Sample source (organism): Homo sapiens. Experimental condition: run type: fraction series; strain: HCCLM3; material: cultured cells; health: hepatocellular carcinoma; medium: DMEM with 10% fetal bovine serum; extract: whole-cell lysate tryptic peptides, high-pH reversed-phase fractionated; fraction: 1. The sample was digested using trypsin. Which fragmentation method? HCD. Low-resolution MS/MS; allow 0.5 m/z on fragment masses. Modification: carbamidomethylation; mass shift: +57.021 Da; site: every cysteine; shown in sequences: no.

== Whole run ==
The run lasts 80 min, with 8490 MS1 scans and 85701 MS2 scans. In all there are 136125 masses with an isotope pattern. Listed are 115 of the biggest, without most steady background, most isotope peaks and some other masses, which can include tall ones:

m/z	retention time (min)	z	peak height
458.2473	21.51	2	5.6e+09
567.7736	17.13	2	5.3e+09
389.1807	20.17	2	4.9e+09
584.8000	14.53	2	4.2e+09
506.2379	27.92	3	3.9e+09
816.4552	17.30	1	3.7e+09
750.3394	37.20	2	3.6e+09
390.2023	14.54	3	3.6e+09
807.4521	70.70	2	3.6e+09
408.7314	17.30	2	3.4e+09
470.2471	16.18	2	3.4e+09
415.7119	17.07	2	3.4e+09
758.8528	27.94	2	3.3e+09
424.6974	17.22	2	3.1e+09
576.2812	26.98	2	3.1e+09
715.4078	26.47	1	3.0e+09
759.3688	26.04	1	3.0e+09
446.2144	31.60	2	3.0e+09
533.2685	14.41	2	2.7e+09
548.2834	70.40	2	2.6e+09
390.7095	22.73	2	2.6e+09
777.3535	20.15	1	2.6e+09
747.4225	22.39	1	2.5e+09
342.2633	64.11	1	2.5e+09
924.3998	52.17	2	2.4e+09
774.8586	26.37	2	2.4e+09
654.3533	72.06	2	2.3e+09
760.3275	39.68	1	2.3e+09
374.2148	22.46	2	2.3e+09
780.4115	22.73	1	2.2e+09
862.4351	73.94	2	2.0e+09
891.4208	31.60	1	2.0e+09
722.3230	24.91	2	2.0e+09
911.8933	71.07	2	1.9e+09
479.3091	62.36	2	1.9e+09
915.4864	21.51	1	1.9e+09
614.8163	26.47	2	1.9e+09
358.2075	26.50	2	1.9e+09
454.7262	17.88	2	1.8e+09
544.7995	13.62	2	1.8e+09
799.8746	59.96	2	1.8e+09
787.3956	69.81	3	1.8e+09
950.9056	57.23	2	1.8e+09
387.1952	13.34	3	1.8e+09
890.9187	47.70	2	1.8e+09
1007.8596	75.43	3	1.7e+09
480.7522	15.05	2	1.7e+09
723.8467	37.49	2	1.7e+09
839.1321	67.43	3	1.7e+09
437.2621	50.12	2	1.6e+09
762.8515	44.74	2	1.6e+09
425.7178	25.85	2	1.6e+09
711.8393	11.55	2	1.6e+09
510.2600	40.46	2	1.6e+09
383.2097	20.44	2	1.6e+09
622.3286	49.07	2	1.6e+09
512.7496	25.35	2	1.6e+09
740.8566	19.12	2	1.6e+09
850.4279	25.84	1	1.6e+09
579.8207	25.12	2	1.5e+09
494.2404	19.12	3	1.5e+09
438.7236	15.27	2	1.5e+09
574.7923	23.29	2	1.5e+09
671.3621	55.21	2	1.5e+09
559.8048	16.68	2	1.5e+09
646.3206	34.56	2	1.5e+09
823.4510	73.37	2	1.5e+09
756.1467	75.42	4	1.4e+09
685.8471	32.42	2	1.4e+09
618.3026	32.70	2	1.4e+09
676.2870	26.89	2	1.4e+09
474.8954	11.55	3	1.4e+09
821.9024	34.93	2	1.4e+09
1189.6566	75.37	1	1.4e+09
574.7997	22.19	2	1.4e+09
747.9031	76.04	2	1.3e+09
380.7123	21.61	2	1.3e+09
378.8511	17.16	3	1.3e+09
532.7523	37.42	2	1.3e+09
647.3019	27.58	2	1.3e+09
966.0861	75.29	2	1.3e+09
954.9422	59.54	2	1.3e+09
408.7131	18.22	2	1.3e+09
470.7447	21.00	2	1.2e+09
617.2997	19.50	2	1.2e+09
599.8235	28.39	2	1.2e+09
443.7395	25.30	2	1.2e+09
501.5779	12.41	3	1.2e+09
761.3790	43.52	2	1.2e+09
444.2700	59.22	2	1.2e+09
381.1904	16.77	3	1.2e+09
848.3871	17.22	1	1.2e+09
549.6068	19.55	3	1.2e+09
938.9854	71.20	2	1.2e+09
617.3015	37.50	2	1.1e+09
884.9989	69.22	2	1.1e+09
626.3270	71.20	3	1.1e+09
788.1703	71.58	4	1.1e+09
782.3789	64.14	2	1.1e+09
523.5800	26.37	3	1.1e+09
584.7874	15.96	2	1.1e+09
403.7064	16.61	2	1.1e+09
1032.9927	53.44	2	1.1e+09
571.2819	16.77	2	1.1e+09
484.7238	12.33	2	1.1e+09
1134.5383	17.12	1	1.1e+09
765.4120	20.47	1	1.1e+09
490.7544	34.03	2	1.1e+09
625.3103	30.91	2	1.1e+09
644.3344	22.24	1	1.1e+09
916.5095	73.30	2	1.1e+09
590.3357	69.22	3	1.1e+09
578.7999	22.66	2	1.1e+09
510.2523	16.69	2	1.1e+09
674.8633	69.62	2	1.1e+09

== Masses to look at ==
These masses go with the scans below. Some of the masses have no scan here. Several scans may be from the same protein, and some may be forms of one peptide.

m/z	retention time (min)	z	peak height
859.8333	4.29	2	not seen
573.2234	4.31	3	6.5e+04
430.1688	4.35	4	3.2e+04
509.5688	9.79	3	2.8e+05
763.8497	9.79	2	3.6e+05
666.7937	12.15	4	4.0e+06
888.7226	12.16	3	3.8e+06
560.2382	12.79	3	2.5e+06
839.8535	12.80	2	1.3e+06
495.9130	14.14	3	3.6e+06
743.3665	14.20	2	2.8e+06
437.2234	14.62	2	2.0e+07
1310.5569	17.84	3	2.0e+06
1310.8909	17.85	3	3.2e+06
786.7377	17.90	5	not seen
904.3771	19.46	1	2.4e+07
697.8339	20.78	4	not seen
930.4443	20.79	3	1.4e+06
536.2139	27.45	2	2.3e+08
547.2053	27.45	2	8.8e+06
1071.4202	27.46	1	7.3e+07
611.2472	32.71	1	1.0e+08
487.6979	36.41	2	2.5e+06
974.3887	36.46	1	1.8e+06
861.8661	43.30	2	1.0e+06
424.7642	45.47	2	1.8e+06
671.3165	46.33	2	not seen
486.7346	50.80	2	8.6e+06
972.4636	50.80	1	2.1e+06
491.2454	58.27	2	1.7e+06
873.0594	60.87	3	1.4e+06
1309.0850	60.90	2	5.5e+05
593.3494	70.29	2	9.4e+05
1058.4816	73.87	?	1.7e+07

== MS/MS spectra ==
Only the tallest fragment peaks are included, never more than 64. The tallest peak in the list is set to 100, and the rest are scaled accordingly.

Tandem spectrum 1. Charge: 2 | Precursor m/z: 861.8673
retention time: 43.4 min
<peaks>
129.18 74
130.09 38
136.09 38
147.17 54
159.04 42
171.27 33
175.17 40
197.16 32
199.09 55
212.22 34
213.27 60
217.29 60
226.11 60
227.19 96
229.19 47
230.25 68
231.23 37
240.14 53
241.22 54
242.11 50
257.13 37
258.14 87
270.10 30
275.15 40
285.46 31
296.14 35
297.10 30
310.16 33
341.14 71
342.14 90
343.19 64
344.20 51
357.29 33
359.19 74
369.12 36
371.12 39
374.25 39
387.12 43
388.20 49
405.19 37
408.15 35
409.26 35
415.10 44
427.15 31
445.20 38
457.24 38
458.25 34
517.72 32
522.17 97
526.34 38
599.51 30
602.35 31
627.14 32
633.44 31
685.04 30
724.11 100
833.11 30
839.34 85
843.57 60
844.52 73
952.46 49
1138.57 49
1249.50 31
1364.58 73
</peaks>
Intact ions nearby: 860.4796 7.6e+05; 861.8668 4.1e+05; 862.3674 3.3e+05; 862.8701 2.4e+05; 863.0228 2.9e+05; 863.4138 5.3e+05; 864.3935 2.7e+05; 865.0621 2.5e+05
First choice: QETPEWLDSDSCQK (confidence 0.99)
From: WD repeat and FYVE domain-containing protein 2 (WDFY2, Q96P53)
Ion assignments:
mz,ion
147.17,y1
159.04,W immonium
240.14,b2-H2O
258.14,b2
275.15,y2
341.14,b3-H2O
342.14,b3-NH3
359.19,b3
522.17,y4
839.34,y7
952.46,y8
1138.57,y9
1364.58,y11

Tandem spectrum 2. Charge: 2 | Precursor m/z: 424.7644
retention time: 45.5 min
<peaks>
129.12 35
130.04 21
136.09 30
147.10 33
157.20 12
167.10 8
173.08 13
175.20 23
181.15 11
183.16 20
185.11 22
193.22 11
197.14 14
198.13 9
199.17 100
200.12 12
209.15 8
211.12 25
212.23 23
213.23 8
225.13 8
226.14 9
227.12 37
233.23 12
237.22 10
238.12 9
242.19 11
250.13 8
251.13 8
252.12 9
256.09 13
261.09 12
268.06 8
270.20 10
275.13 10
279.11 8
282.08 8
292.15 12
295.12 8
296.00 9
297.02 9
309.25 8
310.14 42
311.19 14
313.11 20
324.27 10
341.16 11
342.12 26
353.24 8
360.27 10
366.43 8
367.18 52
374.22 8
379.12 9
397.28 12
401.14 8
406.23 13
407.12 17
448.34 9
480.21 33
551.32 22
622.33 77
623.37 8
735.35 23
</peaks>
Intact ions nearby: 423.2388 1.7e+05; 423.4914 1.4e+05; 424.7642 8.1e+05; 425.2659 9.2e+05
First choice: LLAALGYK (confidence 0.95); IINTFLK (confidence 0.05)
From: Multiple myeloma tumor-associated protein 2 (MMTAG2, Q9BU76)
Ion assignments (first sequence):
mz,ion
129.12,y1-H2O
136.09,Y immonium
147.10,y1
199.17,a2
209.15,b2-H2O
227.12,b2
270.20,a3
292.15,y2-H2O
310.14,y2
367.18,y3
480.21,y4
551.32,y5
622.33,y6
623.37,y6 isotope
735.35,y7

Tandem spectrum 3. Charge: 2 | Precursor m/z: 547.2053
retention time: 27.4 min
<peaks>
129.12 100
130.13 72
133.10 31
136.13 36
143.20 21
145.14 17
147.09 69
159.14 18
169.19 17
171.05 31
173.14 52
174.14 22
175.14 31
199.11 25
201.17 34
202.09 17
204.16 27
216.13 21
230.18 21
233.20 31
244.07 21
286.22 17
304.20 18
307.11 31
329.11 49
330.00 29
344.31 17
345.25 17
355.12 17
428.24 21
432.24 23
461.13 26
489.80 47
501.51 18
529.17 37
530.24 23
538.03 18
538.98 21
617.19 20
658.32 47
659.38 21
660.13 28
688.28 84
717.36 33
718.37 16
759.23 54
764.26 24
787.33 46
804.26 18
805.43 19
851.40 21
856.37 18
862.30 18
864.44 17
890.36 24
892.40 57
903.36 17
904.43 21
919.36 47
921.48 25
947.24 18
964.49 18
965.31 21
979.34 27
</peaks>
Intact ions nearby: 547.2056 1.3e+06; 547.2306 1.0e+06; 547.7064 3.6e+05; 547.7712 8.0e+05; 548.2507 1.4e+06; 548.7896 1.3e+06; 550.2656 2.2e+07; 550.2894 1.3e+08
First choice: DGGFCEVCK + a sodium ion in place of a proton (+21.982 Da) (site open) (confidence 0.90)
From: Prosaposin (PSAP, P07602)
Ion assignments:
mz,ion
129.12,y1-H2O
145.14,a2
147.09,y1
173.14,b2
230.18,b3
307.11,y2
489.80,y8++
688.28,b6
717.36,y5
718.37,y5 isotope
787.33,b7
864.44,y6
903.36,y7-H2O
904.43,y7-NH3
921.48,y7
947.24,b8

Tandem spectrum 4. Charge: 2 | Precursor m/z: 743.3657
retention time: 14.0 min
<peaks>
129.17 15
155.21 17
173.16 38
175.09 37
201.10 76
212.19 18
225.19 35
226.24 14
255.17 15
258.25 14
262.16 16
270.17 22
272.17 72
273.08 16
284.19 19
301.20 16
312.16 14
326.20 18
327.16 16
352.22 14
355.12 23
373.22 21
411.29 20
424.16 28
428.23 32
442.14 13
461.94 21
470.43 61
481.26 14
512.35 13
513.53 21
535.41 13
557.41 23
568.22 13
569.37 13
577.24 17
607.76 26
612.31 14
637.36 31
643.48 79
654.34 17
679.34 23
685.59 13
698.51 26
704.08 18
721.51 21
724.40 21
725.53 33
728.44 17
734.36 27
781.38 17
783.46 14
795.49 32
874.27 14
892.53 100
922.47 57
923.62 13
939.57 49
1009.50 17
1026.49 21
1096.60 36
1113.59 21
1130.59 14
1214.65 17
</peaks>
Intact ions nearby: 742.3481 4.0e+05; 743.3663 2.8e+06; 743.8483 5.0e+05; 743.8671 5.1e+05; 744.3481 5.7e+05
First choice: AEATSSPTSPERPR (confidence 0.99)
From: Multiple myeloma tumor-associated protein 2 (MMTAG2, Q9BU76)
Ion assignments:
mz,ion
173.16,a2
175.09,y1
201.10,b2
255.17,y2-NH3
272.17,y2 or b3
355.12,b4-H2O
373.22,b4
411.29,y3-NH3
428.23,y3
442.14,b5-H2O
470.43,y8++
557.41,y4 or y10++
607.76,y11++ or b12++
637.36,y5-NH3
643.48,y12++
654.34,y5
724.40,y6-NH3
734.36,parent-H2O++
922.47,y8-NH3
923.62,y8-NH3 isotope
939.57,y8
1009.50,y9-NH3
1026.49,y9
1113.59,y10
1214.65,y11

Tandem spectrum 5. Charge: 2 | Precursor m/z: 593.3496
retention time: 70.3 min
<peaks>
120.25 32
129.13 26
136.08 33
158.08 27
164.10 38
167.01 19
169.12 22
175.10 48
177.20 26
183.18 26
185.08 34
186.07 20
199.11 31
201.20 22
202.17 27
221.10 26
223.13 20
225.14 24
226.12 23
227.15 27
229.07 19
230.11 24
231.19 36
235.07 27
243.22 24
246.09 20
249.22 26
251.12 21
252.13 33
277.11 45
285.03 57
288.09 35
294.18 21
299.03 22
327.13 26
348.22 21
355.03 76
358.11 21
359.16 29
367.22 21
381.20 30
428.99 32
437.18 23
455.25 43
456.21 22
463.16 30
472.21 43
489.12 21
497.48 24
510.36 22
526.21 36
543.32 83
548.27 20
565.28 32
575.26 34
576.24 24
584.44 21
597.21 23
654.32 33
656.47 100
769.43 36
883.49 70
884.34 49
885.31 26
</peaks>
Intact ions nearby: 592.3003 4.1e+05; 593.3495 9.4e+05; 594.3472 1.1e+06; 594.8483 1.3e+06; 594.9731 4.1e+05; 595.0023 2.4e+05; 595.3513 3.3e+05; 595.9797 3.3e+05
First choice: SSQNLLALLAR (confidence 0.99)
From: Serine/threonine-protein kinase ULK1 (ULK1, O75385)
Ion assignments:
mz,ion
175.10,y1 or b2
229.07,y2-NH3
246.09,y2
285.03,b3-H2O
359.16,y3
472.21,y4
543.32,y5
584.44,parent-H2O++
656.47,y6
769.43,y7
883.49,y8
884.34,y8 isotope

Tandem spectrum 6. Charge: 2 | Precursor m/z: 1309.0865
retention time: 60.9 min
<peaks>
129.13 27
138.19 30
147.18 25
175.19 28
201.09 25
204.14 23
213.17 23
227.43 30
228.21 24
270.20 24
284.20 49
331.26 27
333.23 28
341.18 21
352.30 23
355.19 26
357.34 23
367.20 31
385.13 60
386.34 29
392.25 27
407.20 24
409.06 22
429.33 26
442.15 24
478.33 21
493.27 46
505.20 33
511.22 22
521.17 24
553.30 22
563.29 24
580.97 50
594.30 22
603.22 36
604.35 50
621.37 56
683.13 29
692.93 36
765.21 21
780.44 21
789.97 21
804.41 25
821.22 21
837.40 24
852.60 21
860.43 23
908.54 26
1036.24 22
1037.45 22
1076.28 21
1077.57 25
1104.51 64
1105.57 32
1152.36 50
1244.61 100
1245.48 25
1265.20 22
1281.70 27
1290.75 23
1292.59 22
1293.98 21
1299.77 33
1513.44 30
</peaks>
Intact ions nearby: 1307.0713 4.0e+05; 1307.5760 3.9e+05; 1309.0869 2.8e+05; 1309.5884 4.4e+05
First choice: HGPDATEAEEDFVDPWTVQTSSAK (confidence 0.99)
From: Tryptophan--tRNA ligase, cytoplasmic (WARS1, P23381)
Ion assignments:
mz,ion
129.13,y1-H2O
147.18,y1
201.09,y2-NH3
392.25,y4
407.20,b4
478.33,b5
493.27,y5
604.35,y6-NH3
621.37,y6
804.41,y8-NH3
821.22,y8
908.54,b9
1104.51,y10
1105.57,y10 isotope
1152.36,b11
1513.44,b14

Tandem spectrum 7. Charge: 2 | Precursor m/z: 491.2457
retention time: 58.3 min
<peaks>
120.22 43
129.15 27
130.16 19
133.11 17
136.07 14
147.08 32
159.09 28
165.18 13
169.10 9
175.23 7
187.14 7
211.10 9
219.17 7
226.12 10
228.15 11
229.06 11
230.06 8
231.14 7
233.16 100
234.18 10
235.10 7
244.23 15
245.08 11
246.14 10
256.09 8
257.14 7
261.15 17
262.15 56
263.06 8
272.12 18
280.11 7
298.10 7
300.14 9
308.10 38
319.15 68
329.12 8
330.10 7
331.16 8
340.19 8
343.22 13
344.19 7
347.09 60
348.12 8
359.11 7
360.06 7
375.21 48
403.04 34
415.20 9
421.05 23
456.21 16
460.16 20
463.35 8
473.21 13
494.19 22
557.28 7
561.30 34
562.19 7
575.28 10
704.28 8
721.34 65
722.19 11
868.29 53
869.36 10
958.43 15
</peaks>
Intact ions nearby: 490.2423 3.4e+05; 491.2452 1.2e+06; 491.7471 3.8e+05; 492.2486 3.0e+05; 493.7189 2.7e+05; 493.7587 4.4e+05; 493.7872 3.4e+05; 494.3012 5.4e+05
First choice: LFCWIDK (confidence 0.65); LFCWLDK (confidence 0.30)
From: Phosphatidylinositol transfer protein beta isoform (PITPNB, P48739) (or a close relative)
Ion assignments (first sequence):
mz,ion
120.22,F immonium
129.15,y1-H2O
147.08,y1
159.09,W immonium
233.16,a2
261.15,b2
262.15,y2
375.21,y3
421.05,b3
561.30,y4
562.19,y4 isotope
704.28,y5-NH3
721.34,y5
722.19,y5 isotope
868.29,y6
869.36,y6 isotope

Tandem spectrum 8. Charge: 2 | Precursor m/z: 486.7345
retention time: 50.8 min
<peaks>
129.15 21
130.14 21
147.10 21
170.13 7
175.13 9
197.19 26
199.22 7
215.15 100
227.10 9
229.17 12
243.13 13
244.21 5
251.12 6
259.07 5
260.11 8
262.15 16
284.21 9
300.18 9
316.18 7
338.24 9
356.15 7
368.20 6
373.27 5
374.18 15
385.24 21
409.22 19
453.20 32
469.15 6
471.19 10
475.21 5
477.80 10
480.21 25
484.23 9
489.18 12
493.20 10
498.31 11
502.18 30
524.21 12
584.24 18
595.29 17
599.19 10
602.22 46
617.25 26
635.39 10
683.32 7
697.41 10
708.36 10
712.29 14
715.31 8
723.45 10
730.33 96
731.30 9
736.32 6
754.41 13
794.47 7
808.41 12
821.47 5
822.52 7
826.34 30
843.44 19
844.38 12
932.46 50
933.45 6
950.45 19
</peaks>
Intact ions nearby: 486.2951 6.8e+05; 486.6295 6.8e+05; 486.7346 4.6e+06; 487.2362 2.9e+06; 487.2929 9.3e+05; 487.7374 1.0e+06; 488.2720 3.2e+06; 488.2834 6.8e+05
First choice: EILDAFDK with a sodium ion in place of a proton (+21.982 Da) (unlocalised) (confidence 0.90)
From: Prosaposin (PSAP, P07602)
Ion assignments:
mz,ion
129.15,y1-H2O
147.10,y1
215.15,a2
243.13,b2
262.15,y2
338.24,b3-H2O
356.15,b3
409.22,y3
475.21,b4-H2O
477.80,parent-H2O++
480.21,y4
493.20,b4
599.19,y5-H2O
617.25,y5
683.32,a6
712.29,y6-H2O
730.33,y6
731.30,y6 isotope
808.41,b7-H2O
826.34,b7
843.44,y7
844.38,y7 isotope

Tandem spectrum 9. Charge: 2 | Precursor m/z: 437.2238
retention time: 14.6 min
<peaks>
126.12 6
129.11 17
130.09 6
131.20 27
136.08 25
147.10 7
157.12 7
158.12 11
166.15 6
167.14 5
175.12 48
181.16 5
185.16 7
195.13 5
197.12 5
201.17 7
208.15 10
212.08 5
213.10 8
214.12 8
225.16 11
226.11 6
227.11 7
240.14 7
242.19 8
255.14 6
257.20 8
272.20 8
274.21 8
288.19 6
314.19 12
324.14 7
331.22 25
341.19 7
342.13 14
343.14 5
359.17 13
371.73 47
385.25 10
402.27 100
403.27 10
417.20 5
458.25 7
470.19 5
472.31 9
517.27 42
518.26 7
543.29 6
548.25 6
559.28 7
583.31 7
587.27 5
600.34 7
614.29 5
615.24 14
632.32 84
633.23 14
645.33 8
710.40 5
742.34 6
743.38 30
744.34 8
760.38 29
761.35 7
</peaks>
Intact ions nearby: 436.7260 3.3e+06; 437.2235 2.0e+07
First choice: IQN[+0.9840]DAGVR (confidence 0.98)
From: Far upstream element-binding protein 1 (FUBP1, Q96AE4) (or a close relative)
Ion assignments:
mz,ion
157.12,y1-H2O
158.12,y1-NH3
175.12,y1
225.16,b2-NH3
242.19,b2
257.20,y2-NH3
274.21,y2
314.19,y3-NH3
331.22,y3
371.73,y7-H2O++
385.25,y4-NH3
402.27,y4
403.27,y4 isotope
472.31,b4
517.27,y5
518.26,y5 isotope
543.29,b5
583.31,b6-NH3
600.34,b6
614.29,y6-H2O
615.24,y6-NH3
632.32,y6
633.23,y6 isotope
742.34,y7-H2O
743.38,y7-NH3
744.34,y7-NH3 isotope
760.38,y7
761.35,y7 isotope

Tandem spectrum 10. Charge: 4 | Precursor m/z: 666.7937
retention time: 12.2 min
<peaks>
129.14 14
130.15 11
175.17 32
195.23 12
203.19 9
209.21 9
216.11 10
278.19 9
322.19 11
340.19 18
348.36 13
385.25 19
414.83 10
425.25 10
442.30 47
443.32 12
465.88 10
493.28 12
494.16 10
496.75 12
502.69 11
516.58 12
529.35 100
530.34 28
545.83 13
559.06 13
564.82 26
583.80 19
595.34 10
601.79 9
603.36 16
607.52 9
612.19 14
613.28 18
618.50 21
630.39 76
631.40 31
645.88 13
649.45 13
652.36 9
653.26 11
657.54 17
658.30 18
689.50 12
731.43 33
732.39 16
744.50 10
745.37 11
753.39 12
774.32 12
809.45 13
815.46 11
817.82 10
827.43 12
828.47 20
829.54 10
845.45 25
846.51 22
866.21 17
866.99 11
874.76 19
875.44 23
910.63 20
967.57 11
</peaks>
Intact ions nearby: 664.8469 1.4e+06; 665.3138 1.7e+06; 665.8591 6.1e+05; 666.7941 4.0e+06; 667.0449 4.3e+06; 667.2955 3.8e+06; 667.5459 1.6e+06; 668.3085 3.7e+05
First choice: TTHGSESDGHSHGSQEGGANTTSGPIR (confidence 0.99)
From: CD44 antigen (CD44, P16070)
Ion assignments:
mz,ion
175.17,y1
203.19,b2
322.19,b3-H2O
340.19,b3
385.25,y3
425.25,y4-NH3
442.30,y4
443.32,y4 isotope
529.35,y5
530.34,y5 isotope
613.28,b6
630.39,y6
631.40,y6 isotope
645.88,b13++
689.50,b14++
731.43,y7
732.39,y7 isotope
744.50,b15-H2O++
753.39,b15++
817.82,b16++
827.43,y8-H2O
828.47,y17++ or y8-NH3
845.45,y8
910.63,b19++
967.57,b20++

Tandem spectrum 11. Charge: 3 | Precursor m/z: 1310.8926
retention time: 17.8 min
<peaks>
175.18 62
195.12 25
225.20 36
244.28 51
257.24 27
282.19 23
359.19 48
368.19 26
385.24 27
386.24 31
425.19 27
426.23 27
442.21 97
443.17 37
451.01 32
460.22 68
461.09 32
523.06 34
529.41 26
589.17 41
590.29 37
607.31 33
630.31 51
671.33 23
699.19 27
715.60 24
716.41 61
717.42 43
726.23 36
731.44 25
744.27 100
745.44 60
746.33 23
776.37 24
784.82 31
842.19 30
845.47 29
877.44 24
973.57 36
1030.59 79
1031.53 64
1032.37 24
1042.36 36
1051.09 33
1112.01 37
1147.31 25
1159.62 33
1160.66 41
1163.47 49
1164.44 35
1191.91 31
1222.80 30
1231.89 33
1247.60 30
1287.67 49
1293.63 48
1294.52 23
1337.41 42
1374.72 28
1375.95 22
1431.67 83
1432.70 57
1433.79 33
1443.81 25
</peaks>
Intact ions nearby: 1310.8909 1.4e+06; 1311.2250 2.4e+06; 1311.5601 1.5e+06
First choice: DQDTFHPSGGSHTTHGSESDGHSHGSQEGGANTTSGPIR isolated at M+1 (confidence 0.99)
From: CD44 antigen (CD44, P16070)
Ion assignments:
mz,ion
175.18,y1
244.28,b2
359.19,b3
368.19,y3-NH3
385.24,y3
442.21,y4 or b4-H2O
460.22,b4
529.41,y5
607.31,b5
630.31,y6
731.44,y7
744.27,b6
745.44,b6 isotope
845.47,y8
973.57,y10
1030.59,y11
1031.53,y11 isotope
1042.36,b10
1159.62,y12
1163.47,y24++ or b35+++
1222.80,y25-H2O++
1231.89,y25++
1287.67,y13
1374.72,y14
1431.67,y15
1432.70,y15 isotope

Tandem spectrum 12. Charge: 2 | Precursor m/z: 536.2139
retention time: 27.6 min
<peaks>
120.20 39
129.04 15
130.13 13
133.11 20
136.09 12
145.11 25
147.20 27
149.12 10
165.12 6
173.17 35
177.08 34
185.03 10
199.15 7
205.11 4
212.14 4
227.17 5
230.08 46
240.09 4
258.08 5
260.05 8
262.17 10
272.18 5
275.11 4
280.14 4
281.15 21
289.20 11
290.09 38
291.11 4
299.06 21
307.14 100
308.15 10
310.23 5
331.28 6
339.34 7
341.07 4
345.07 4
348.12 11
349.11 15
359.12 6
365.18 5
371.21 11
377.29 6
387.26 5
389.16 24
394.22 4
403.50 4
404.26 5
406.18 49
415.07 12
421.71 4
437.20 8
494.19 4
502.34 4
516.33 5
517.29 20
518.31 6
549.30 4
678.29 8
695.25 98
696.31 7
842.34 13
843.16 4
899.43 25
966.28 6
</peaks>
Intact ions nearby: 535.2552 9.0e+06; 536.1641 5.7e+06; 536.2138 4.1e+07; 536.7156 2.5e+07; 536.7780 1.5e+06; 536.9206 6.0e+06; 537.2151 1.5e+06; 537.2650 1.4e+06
Against scan 3, this peptide measures about 21.98 Da lighter. Shared peaks include that scan's b2, b3, y1 and y2. Shifted by that mass: scan 3's y5 to 695.25, y6 to 842.34, y7 to 899.43.
First choice: DGGFCEVCK (confidence 0.99)
From: Prosaposin (PSAP, P07602)
Ion assignments:
mz,ion
120.20,F immonium
129.04,y1-H2O
145.11,a2
147.20,y1
173.17,b2
212.14,b3-H2O
230.08,b3
289.20,y2-H2O
290.09,y2-NH3
307.14,y2
348.12,y5++
349.11,a4
359.12,b4-H2O
377.29,b4
389.16,y3-NH3
406.18,y3
421.71,y6++
517.29,y4-H2O
678.29,y5-NH3
695.25,y5
696.31,y5 isotope
842.34,y6
843.16,y6 isotope
899.43,y7

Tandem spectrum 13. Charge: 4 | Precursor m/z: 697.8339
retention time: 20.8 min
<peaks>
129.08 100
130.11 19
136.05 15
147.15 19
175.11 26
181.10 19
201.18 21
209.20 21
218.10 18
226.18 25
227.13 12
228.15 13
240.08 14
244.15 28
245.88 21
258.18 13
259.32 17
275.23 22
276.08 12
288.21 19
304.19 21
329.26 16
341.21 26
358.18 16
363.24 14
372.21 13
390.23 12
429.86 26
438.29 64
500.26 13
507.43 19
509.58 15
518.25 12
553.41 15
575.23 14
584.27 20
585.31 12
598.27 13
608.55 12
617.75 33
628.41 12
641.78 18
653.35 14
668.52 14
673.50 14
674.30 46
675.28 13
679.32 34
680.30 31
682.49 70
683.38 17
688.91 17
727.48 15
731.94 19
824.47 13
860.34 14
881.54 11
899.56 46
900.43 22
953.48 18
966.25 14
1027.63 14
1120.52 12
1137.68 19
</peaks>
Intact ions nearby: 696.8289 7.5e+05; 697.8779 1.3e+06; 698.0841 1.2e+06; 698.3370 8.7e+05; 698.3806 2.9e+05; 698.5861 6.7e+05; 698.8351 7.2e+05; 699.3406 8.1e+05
First choice: HAATHGPADCSEEVAEVKPKPETEAK (confidence 0.99)
From: Zinc finger protein 668 (ZNF668, Q96K58)
Ion assignments:
mz,ion
129.08,y1-H2O
147.15,y1
181.10,a2
201.18,y2-NH3
209.20,b2
218.10,y2
288.21,b6++
329.26,y3-H2O
372.21,b8++
429.86,b9++
500.26,b5-H2O
518.25,b5
553.41,b11++
575.23,b6
617.75,b12++
628.41,y11++
673.50,b13-H2O++
674.30,y6
675.28,y6 isotope
682.49,b13++
731.94,b14++
899.56,y8
900.43,y8 isotope
966.25,y17++
1027.63,y9

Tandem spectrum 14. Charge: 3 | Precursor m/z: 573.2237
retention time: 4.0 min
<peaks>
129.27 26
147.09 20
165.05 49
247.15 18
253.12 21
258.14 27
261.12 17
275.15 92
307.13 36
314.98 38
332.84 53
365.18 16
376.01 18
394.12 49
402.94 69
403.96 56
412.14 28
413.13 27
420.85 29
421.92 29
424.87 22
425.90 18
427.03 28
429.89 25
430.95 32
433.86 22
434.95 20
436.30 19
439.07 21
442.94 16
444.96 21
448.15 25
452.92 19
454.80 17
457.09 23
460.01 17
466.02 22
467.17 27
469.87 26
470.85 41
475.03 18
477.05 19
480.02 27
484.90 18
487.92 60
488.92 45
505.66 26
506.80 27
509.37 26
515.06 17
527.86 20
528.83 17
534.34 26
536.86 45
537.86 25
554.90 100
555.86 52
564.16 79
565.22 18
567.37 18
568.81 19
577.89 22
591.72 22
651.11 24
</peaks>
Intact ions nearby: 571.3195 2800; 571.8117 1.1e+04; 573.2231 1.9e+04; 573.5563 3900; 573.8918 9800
First choice: HHHHDSDSNSPCCK (confidence 0.99)
From: Multiple myeloma tumor-associated protein 2 (MMTAG2, Q9BU76)
Ion assignments:
mz,ion
147.09,y1
247.15,a2
275.15,b2
307.13,y2
332.84,b5++
394.12,b3-H2O
412.14,b3
433.86,b7++
467.17,y3
527.86,y9++ or y13+++
534.34,b9++
564.16,y4
565.22,y4 isotope
577.89,b10++

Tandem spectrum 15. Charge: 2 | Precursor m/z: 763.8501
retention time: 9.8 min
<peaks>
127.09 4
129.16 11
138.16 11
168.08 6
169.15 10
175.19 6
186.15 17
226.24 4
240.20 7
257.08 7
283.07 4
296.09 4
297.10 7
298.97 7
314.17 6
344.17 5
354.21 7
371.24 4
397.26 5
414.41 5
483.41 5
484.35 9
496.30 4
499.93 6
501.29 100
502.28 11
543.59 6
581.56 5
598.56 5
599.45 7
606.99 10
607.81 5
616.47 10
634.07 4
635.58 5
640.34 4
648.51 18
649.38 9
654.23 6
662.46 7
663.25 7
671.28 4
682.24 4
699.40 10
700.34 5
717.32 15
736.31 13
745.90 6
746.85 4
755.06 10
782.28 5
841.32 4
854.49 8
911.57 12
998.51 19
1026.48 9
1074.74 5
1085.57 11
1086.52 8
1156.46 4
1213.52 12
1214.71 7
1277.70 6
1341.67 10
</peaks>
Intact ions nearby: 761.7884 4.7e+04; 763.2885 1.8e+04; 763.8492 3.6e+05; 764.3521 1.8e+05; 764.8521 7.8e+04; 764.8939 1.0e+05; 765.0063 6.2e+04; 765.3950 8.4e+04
First choice: GQQGASSGHTDPAGTR (confidence 0.99)
From: DNA repair-scaffolding protein (SPIDR, Q14159)
Ion assignments:
mz,ion
168.08,b2-H2O
169.15,b2-NH3
175.19,y1
186.15,b2
296.09,b3-H2O
297.10,b3-NH3
314.17,b3
354.21,b4-NH3
371.24,b4
414.41,a5
483.41,y5-H2O
484.35,y5-NH3
499.93,y10++
501.29,y5
502.28,y5 isotope
616.47,y6 or b7
671.28,y14++
699.40,y7-H2O
717.32,y7
755.06,parent-H2O++
854.49,y8
911.57,y9
998.51,y10
1026.48,b11
1085.57,y11
1086.52,y11 isotope
1213.52,y13
1214.71,y13 isotope
1341.67,y14

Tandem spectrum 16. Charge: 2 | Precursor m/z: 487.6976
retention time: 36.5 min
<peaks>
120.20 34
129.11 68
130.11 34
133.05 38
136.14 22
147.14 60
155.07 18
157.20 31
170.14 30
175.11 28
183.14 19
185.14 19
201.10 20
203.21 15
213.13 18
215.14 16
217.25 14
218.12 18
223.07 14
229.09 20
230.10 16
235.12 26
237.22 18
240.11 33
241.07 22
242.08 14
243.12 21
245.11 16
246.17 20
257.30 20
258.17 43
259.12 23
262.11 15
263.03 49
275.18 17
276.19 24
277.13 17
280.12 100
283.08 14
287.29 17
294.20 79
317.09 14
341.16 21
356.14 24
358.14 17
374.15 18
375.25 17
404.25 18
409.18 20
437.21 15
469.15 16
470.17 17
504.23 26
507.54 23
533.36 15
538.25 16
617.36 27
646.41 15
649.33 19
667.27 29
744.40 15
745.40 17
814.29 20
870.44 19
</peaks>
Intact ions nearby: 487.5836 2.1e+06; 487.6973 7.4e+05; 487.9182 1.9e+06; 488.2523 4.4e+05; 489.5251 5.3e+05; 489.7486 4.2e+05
First choice: CFEEDFK (confidence 0.99)
From: Striatin-interacting protein 2 (STRIP2, Q9ULQ0)
Ion assignments:
mz,ion
120.20,F immonium
129.11,y1-H2O
133.05,a1
147.14,y1
276.19,y2-H2O
280.12,a2
294.20,y2
409.18,y3 or a3
437.21,b3
538.25,y4
649.33,y5-H2O
667.27,y5
814.29,y6

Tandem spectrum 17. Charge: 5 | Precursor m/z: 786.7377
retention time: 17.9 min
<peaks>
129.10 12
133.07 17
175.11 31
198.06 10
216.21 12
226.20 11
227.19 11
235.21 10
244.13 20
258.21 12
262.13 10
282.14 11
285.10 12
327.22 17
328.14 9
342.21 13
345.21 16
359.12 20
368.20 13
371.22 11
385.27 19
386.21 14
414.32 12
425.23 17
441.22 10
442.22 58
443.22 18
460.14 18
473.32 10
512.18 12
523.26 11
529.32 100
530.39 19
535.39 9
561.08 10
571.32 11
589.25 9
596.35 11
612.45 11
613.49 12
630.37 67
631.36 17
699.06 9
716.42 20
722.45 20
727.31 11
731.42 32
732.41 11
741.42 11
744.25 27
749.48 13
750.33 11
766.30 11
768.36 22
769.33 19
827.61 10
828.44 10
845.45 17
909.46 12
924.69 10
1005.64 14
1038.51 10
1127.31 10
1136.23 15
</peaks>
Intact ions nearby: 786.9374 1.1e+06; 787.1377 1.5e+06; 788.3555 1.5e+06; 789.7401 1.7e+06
Against scan 10, this peptide measures about 1265.51 Da heavier. Shared peaks include scan 10's y1, y3, y4, y5, y6, y7 and y8.
First choice: DQDTFHPSGGSHTTHGSESDGHSHGSQEGGANTTSGPIR (confidence 0.90)
From: CD44 antigen (CD44, P16070)
Ion assignments:
mz,ion
175.11,y1
244.13,b2
359.12,b3
368.20,y3-NH3
385.27,y3
425.23,y4-NH3
442.22,y4
443.22,y4 isotope
460.14,b4
529.32,y5
530.39,y5 isotope
589.25,b5-H2O
630.37,y6
631.36,y6 isotope
727.31,b6-NH3
731.42,y7
732.41,y7 isotope
744.25,b6
845.45,y8

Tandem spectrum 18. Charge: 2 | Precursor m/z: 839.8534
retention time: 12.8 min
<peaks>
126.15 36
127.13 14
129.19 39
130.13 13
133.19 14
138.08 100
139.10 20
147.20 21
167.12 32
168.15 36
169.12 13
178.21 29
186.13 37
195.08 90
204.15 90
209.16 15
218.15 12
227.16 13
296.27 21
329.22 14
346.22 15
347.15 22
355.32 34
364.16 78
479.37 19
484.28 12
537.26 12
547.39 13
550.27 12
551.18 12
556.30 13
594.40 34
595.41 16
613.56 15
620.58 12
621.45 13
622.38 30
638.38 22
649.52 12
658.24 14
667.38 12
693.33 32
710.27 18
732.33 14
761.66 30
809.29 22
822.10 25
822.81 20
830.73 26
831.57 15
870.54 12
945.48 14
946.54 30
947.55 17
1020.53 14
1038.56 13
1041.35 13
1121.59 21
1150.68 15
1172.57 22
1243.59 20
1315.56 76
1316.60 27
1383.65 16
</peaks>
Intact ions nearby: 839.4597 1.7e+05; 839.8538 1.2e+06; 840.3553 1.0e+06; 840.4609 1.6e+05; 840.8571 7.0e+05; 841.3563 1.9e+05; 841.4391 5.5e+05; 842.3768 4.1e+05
First choice: GHTGERPYACADCGK (confidence 0.99)
From: Zinc finger protein 668 (ZNF668, Q96K58)
Ion assignments:
mz,ion
129.19,y1-H2O
147.20,y1
167.12,a2
186.13,y2-H2O
195.08,b2
204.15,y2
296.27,b3
346.22,y3-H2O
347.15,y3-NH3
364.16,y3
550.27,y5
638.38,b6
710.27,y6
830.73,parent-H2O++
1041.35,y9
1172.57,a11
1315.56,b12
1316.60,b12 isotope
1383.65,y12

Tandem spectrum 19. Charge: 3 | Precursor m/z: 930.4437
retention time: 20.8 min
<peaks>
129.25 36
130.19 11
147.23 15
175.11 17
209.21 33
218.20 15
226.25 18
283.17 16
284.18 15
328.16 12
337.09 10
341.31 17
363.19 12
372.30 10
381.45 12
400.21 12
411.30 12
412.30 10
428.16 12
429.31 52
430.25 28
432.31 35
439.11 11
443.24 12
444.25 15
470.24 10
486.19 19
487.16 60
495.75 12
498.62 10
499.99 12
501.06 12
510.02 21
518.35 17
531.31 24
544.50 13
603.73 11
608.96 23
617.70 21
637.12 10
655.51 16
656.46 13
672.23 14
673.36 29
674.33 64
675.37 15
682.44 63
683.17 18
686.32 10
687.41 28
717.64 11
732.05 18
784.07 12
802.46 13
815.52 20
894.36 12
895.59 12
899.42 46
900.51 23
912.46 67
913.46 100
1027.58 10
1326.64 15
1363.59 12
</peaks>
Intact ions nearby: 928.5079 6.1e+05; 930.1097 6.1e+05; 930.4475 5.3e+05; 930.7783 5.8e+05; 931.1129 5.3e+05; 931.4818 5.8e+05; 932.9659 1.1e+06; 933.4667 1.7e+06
First choice: HAATHGPADCSEEVAEVKPKPETEAK isolated at M+1 (confidence 0.99)
From: Zinc finger protein 668 (ZNF668, Q96K58)
Ion assignments:
mz,ion
129.25,y1-H2O
147.23,y1
209.21,b2
218.20,y2
372.30,b8++
510.02,b10++
518.35,b5
617.70,b12++
672.23,b7
673.36,b13-H2O++
674.33,y6
675.37,y6 isotope
682.44,b13++
732.05,b14++
802.46,y7
899.42,y8
900.51,y8 isotope
1027.58,y9
1363.59,b13

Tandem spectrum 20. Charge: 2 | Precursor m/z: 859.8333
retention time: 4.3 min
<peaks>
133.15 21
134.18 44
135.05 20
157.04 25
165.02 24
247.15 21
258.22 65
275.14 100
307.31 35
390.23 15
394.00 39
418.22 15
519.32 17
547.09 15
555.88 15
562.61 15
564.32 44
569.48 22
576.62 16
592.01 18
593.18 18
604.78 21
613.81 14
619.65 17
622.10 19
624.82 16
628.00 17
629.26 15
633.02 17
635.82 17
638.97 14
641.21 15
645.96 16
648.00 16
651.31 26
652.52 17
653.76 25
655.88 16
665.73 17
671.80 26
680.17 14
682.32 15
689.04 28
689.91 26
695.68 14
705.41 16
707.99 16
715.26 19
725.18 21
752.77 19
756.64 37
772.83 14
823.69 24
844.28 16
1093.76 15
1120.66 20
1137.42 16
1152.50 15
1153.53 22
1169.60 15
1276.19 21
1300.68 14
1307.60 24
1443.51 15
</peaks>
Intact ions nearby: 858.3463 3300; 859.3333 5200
First choice: HHHHDSDSNSPCCK isolated at M+1 (confidence 0.60)
From: Multiple myeloma tumor-associated protein 2 (MMTAG2, Q9BU76), if the peptide is right
Ion assignments:
mz,ion
247.15,a2
275.14,b2
307.31,y2
564.32,y4
651.31,y5
653.76,y11++
1137.42,b10-NH3
1152.50,y10-NH3
1169.60,y10
1443.51,y12

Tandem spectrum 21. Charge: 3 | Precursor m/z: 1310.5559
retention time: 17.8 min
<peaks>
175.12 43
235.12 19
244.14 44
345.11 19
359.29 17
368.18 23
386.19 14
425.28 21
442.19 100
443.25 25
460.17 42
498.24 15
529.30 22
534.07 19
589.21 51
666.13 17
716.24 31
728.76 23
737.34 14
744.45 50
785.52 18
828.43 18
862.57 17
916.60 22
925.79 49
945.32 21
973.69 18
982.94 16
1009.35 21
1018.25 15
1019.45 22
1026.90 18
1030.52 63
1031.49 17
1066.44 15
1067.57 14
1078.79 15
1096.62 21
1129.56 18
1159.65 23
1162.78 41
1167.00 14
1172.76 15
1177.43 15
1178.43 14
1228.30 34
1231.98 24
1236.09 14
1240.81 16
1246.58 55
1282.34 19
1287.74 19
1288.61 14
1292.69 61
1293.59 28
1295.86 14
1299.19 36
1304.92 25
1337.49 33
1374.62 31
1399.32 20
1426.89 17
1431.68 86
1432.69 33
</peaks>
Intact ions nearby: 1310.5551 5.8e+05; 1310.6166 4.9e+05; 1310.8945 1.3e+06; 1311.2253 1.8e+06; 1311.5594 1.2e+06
Same neutral mass as scan 17, in a different charge state and at about the same time. Shared peaks include that scan's b2, b4, y1, y4 and y5.
First choice: DQDTFHPSGGSHTTHGSESDGHSHGSQEGGANTTSGPIR (confidence 0.99)
From: CD44 antigen (CD44, P16070)
Ion assignments:
mz,ion
175.12,y1
244.14,b2
368.18,y3-NH3
425.28,y4-NH3
442.19,y4
443.25,y4 isotope
460.17,b4
529.30,y5
589.21,b5-H2O
828.43,y8-NH3 or y17++
916.60,y9 or y19-H2O++
925.79,y19++
982.94,y20++
1026.90,y21++
1030.52,y11
1031.49,y11 isotope
1159.65,y12
1231.98,y25++
1282.34,y26++
1287.74,y13
1288.61,y13 isotope
1304.92,parent-H2O+++
1374.62,y14
1431.68,y15
1432.69,y15 isotope

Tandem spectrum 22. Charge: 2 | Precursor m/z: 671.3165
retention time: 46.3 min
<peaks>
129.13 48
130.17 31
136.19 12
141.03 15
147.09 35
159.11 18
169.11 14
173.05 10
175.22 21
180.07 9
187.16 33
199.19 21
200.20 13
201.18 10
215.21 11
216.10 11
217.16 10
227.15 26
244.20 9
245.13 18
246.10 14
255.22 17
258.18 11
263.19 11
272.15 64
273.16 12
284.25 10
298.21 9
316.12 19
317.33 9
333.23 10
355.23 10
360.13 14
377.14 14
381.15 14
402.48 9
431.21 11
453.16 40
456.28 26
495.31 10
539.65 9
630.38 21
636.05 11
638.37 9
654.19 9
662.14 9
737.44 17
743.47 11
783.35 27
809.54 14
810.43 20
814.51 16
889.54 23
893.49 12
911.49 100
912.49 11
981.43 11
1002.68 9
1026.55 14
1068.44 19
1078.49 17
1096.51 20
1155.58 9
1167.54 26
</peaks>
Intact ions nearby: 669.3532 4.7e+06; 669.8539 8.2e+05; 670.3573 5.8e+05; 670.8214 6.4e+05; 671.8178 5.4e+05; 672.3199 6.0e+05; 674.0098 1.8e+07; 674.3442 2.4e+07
First choice: no reliable match

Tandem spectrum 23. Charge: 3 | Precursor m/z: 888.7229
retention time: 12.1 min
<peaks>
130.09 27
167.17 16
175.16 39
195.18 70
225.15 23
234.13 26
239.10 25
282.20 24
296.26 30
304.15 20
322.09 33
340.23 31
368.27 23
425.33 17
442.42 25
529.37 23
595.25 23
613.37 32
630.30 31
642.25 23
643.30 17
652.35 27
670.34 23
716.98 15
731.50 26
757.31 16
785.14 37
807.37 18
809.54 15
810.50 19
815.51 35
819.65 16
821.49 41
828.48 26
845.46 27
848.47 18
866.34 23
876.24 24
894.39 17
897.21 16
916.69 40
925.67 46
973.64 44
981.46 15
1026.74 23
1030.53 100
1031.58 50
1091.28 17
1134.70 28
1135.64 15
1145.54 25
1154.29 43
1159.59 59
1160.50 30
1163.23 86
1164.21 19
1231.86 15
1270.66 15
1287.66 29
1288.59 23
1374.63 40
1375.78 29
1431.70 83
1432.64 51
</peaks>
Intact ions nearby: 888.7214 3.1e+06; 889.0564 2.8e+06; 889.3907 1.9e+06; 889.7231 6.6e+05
The same neutral mass as scan 10, at another charge and at about the same time. Shared peaks include that scan's b3, b6, y1, y4, y5, y6, y7 and y8.
First choice: TTHGSESDGHSHGSQEGGANTTSGPIR (confidence 0.99)
From: CD44 antigen (CD44, P16070)
Ion assignments:
mz,ion
175.16,y1
340.23,b3
368.27,y3-NH3
425.33,y4-NH3
442.42,y4
529.37,y5
595.25,b6-H2O
613.37,b6
630.30,y6
731.50,y7
785.14,y16++
819.65,y17-H2O++
821.49,y25+++
828.48,y17++ or y8-NH3
845.46,y8
866.34,b18-NH3++ or b18-H2O++
897.21,y18++
916.69,y9 or y19-H2O++
925.67,y19++
973.64,y10
981.46,a10
1026.74,y21++
1030.53,y11
1031.58,y11 isotope
1091.28,y22++
1134.70,y23++
1159.59,y12
1160.50,y12 isotope
1163.23,y24++
1231.86,y25++
1270.66,y13-NH3
1287.66,y13
1288.59,y13 isotope
1374.63,y14
1375.78,y14 isotope
1431.70,y15
1432.64,y15 isotope

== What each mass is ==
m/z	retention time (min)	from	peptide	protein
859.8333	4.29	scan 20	HHHHDSDSNSPCCK isolated at M+1 (uncertain)	MMTAG2, if the peptide is right
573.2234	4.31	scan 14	HHHHDSDSNSPCCK	MMTAG2
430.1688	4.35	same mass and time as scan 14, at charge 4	HHHHDSDSNSPCCK	MMTAG2
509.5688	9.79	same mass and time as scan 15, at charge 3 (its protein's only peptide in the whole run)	GQQGASSGHTDPAGTR	SPIDR (rests on one peptide)
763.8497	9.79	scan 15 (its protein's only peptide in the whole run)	GQQGASSGHTDPAGTR	SPIDR (rests on one peptide)
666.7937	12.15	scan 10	TTHGSESDGHSHGSQEGGANTTSGPIR	CD44
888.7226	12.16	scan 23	TTHGSESDGHSHGSQEGGANTTSGPIR	CD44
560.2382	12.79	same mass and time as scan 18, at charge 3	GHTGERPYACADCGK	ZNF668
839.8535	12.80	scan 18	GHTGERPYACADCGK	ZNF668
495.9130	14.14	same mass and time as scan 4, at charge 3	AEATSSPTSPERPR	MMTAG2
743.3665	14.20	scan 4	AEATSSPTSPERPR	MMTAG2
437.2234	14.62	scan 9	IQN[+0.9840]DAGVR	FUBP1 (or a close relative)
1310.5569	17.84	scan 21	DQDTFHPSGGSHTTHGSESDGHSHGSQEGGANTTSGPIR	CD44
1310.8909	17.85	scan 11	DQDTFHPSGGSHTTHGSESDGHSHGSQEGGANTTSGPIR isolated at M+1	CD44
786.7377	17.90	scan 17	DQDTFHPSGGSHTTHGSESDGHSHGSQEGGANTTSGPIR	CD44
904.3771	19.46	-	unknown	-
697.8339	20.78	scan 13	HAATHGPADCSEEVAEVKPKPETEAK	ZNF668
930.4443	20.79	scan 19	HAATHGPADCSEEVAEVKPKPETEAK isolated at M+1	ZNF668
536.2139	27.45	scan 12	DGGFCEVCK	PSAP
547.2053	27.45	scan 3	DGGFCEVCK plus a sodium ion in place of a proton (+21.982 Da), site not determined	PSAP
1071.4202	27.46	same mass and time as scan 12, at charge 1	DGGFCEVCK	PSAP
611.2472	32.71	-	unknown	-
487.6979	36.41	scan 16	CFEEDFK	STRIP2
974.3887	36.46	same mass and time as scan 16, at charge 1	CFEEDFK	STRIP2
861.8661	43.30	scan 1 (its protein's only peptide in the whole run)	QETPEWLDSDSCQK	WDFY2 (rests on one peptide)
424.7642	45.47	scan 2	LLAALGYK	MMTAG2
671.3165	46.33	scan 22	unknown	-
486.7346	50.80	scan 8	EILDAFDK and a sodium ion in place of a proton (+21.982 Da), position not fixed by the fragments	PSAP
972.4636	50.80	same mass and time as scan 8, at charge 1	EILDAFDK, carrying a sodium ion in place of a proton (+21.982 Da) at an undetermined site	PSAP
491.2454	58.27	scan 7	LFCWIDK (I or L uncertain)	PITPNB (or a close relative)
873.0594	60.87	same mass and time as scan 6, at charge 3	HGPDATEAEEDFVDPWTVQTSSAK	WARS1
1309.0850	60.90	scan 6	HGPDATEAEEDFVDPWTVQTSSAK	WARS1
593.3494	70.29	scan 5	SSQNLLALLAR	ULK1
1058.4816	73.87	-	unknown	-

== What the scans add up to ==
- Scans 2, 4 and 14: 3 peptides of Multiple myeloma tumor-associated protein 2 (MMTAG2, Q9BU76). These scans cover residues 78-85 and 212-239 of its 263 residues. Scan 20 may belong here too.
- Scans 3, 8 and 12: 2 peptides of Prosaposin (PSAP, P07602). These scans cover residues 337-344 and 405-413 of its 524 residues.
- Scans 10, 11, 17, 21 and 23: 2 peptides of CD44 antigen (CD44, P16070). These scans cover residues 605-643 of its 742 residues.
- Scans 13, 18 and 19: 2 peptides of Zinc finger protein 668 (ZNF668, Q96K58). These scans cover residues 40-65 and 161-175 of its 619 residues.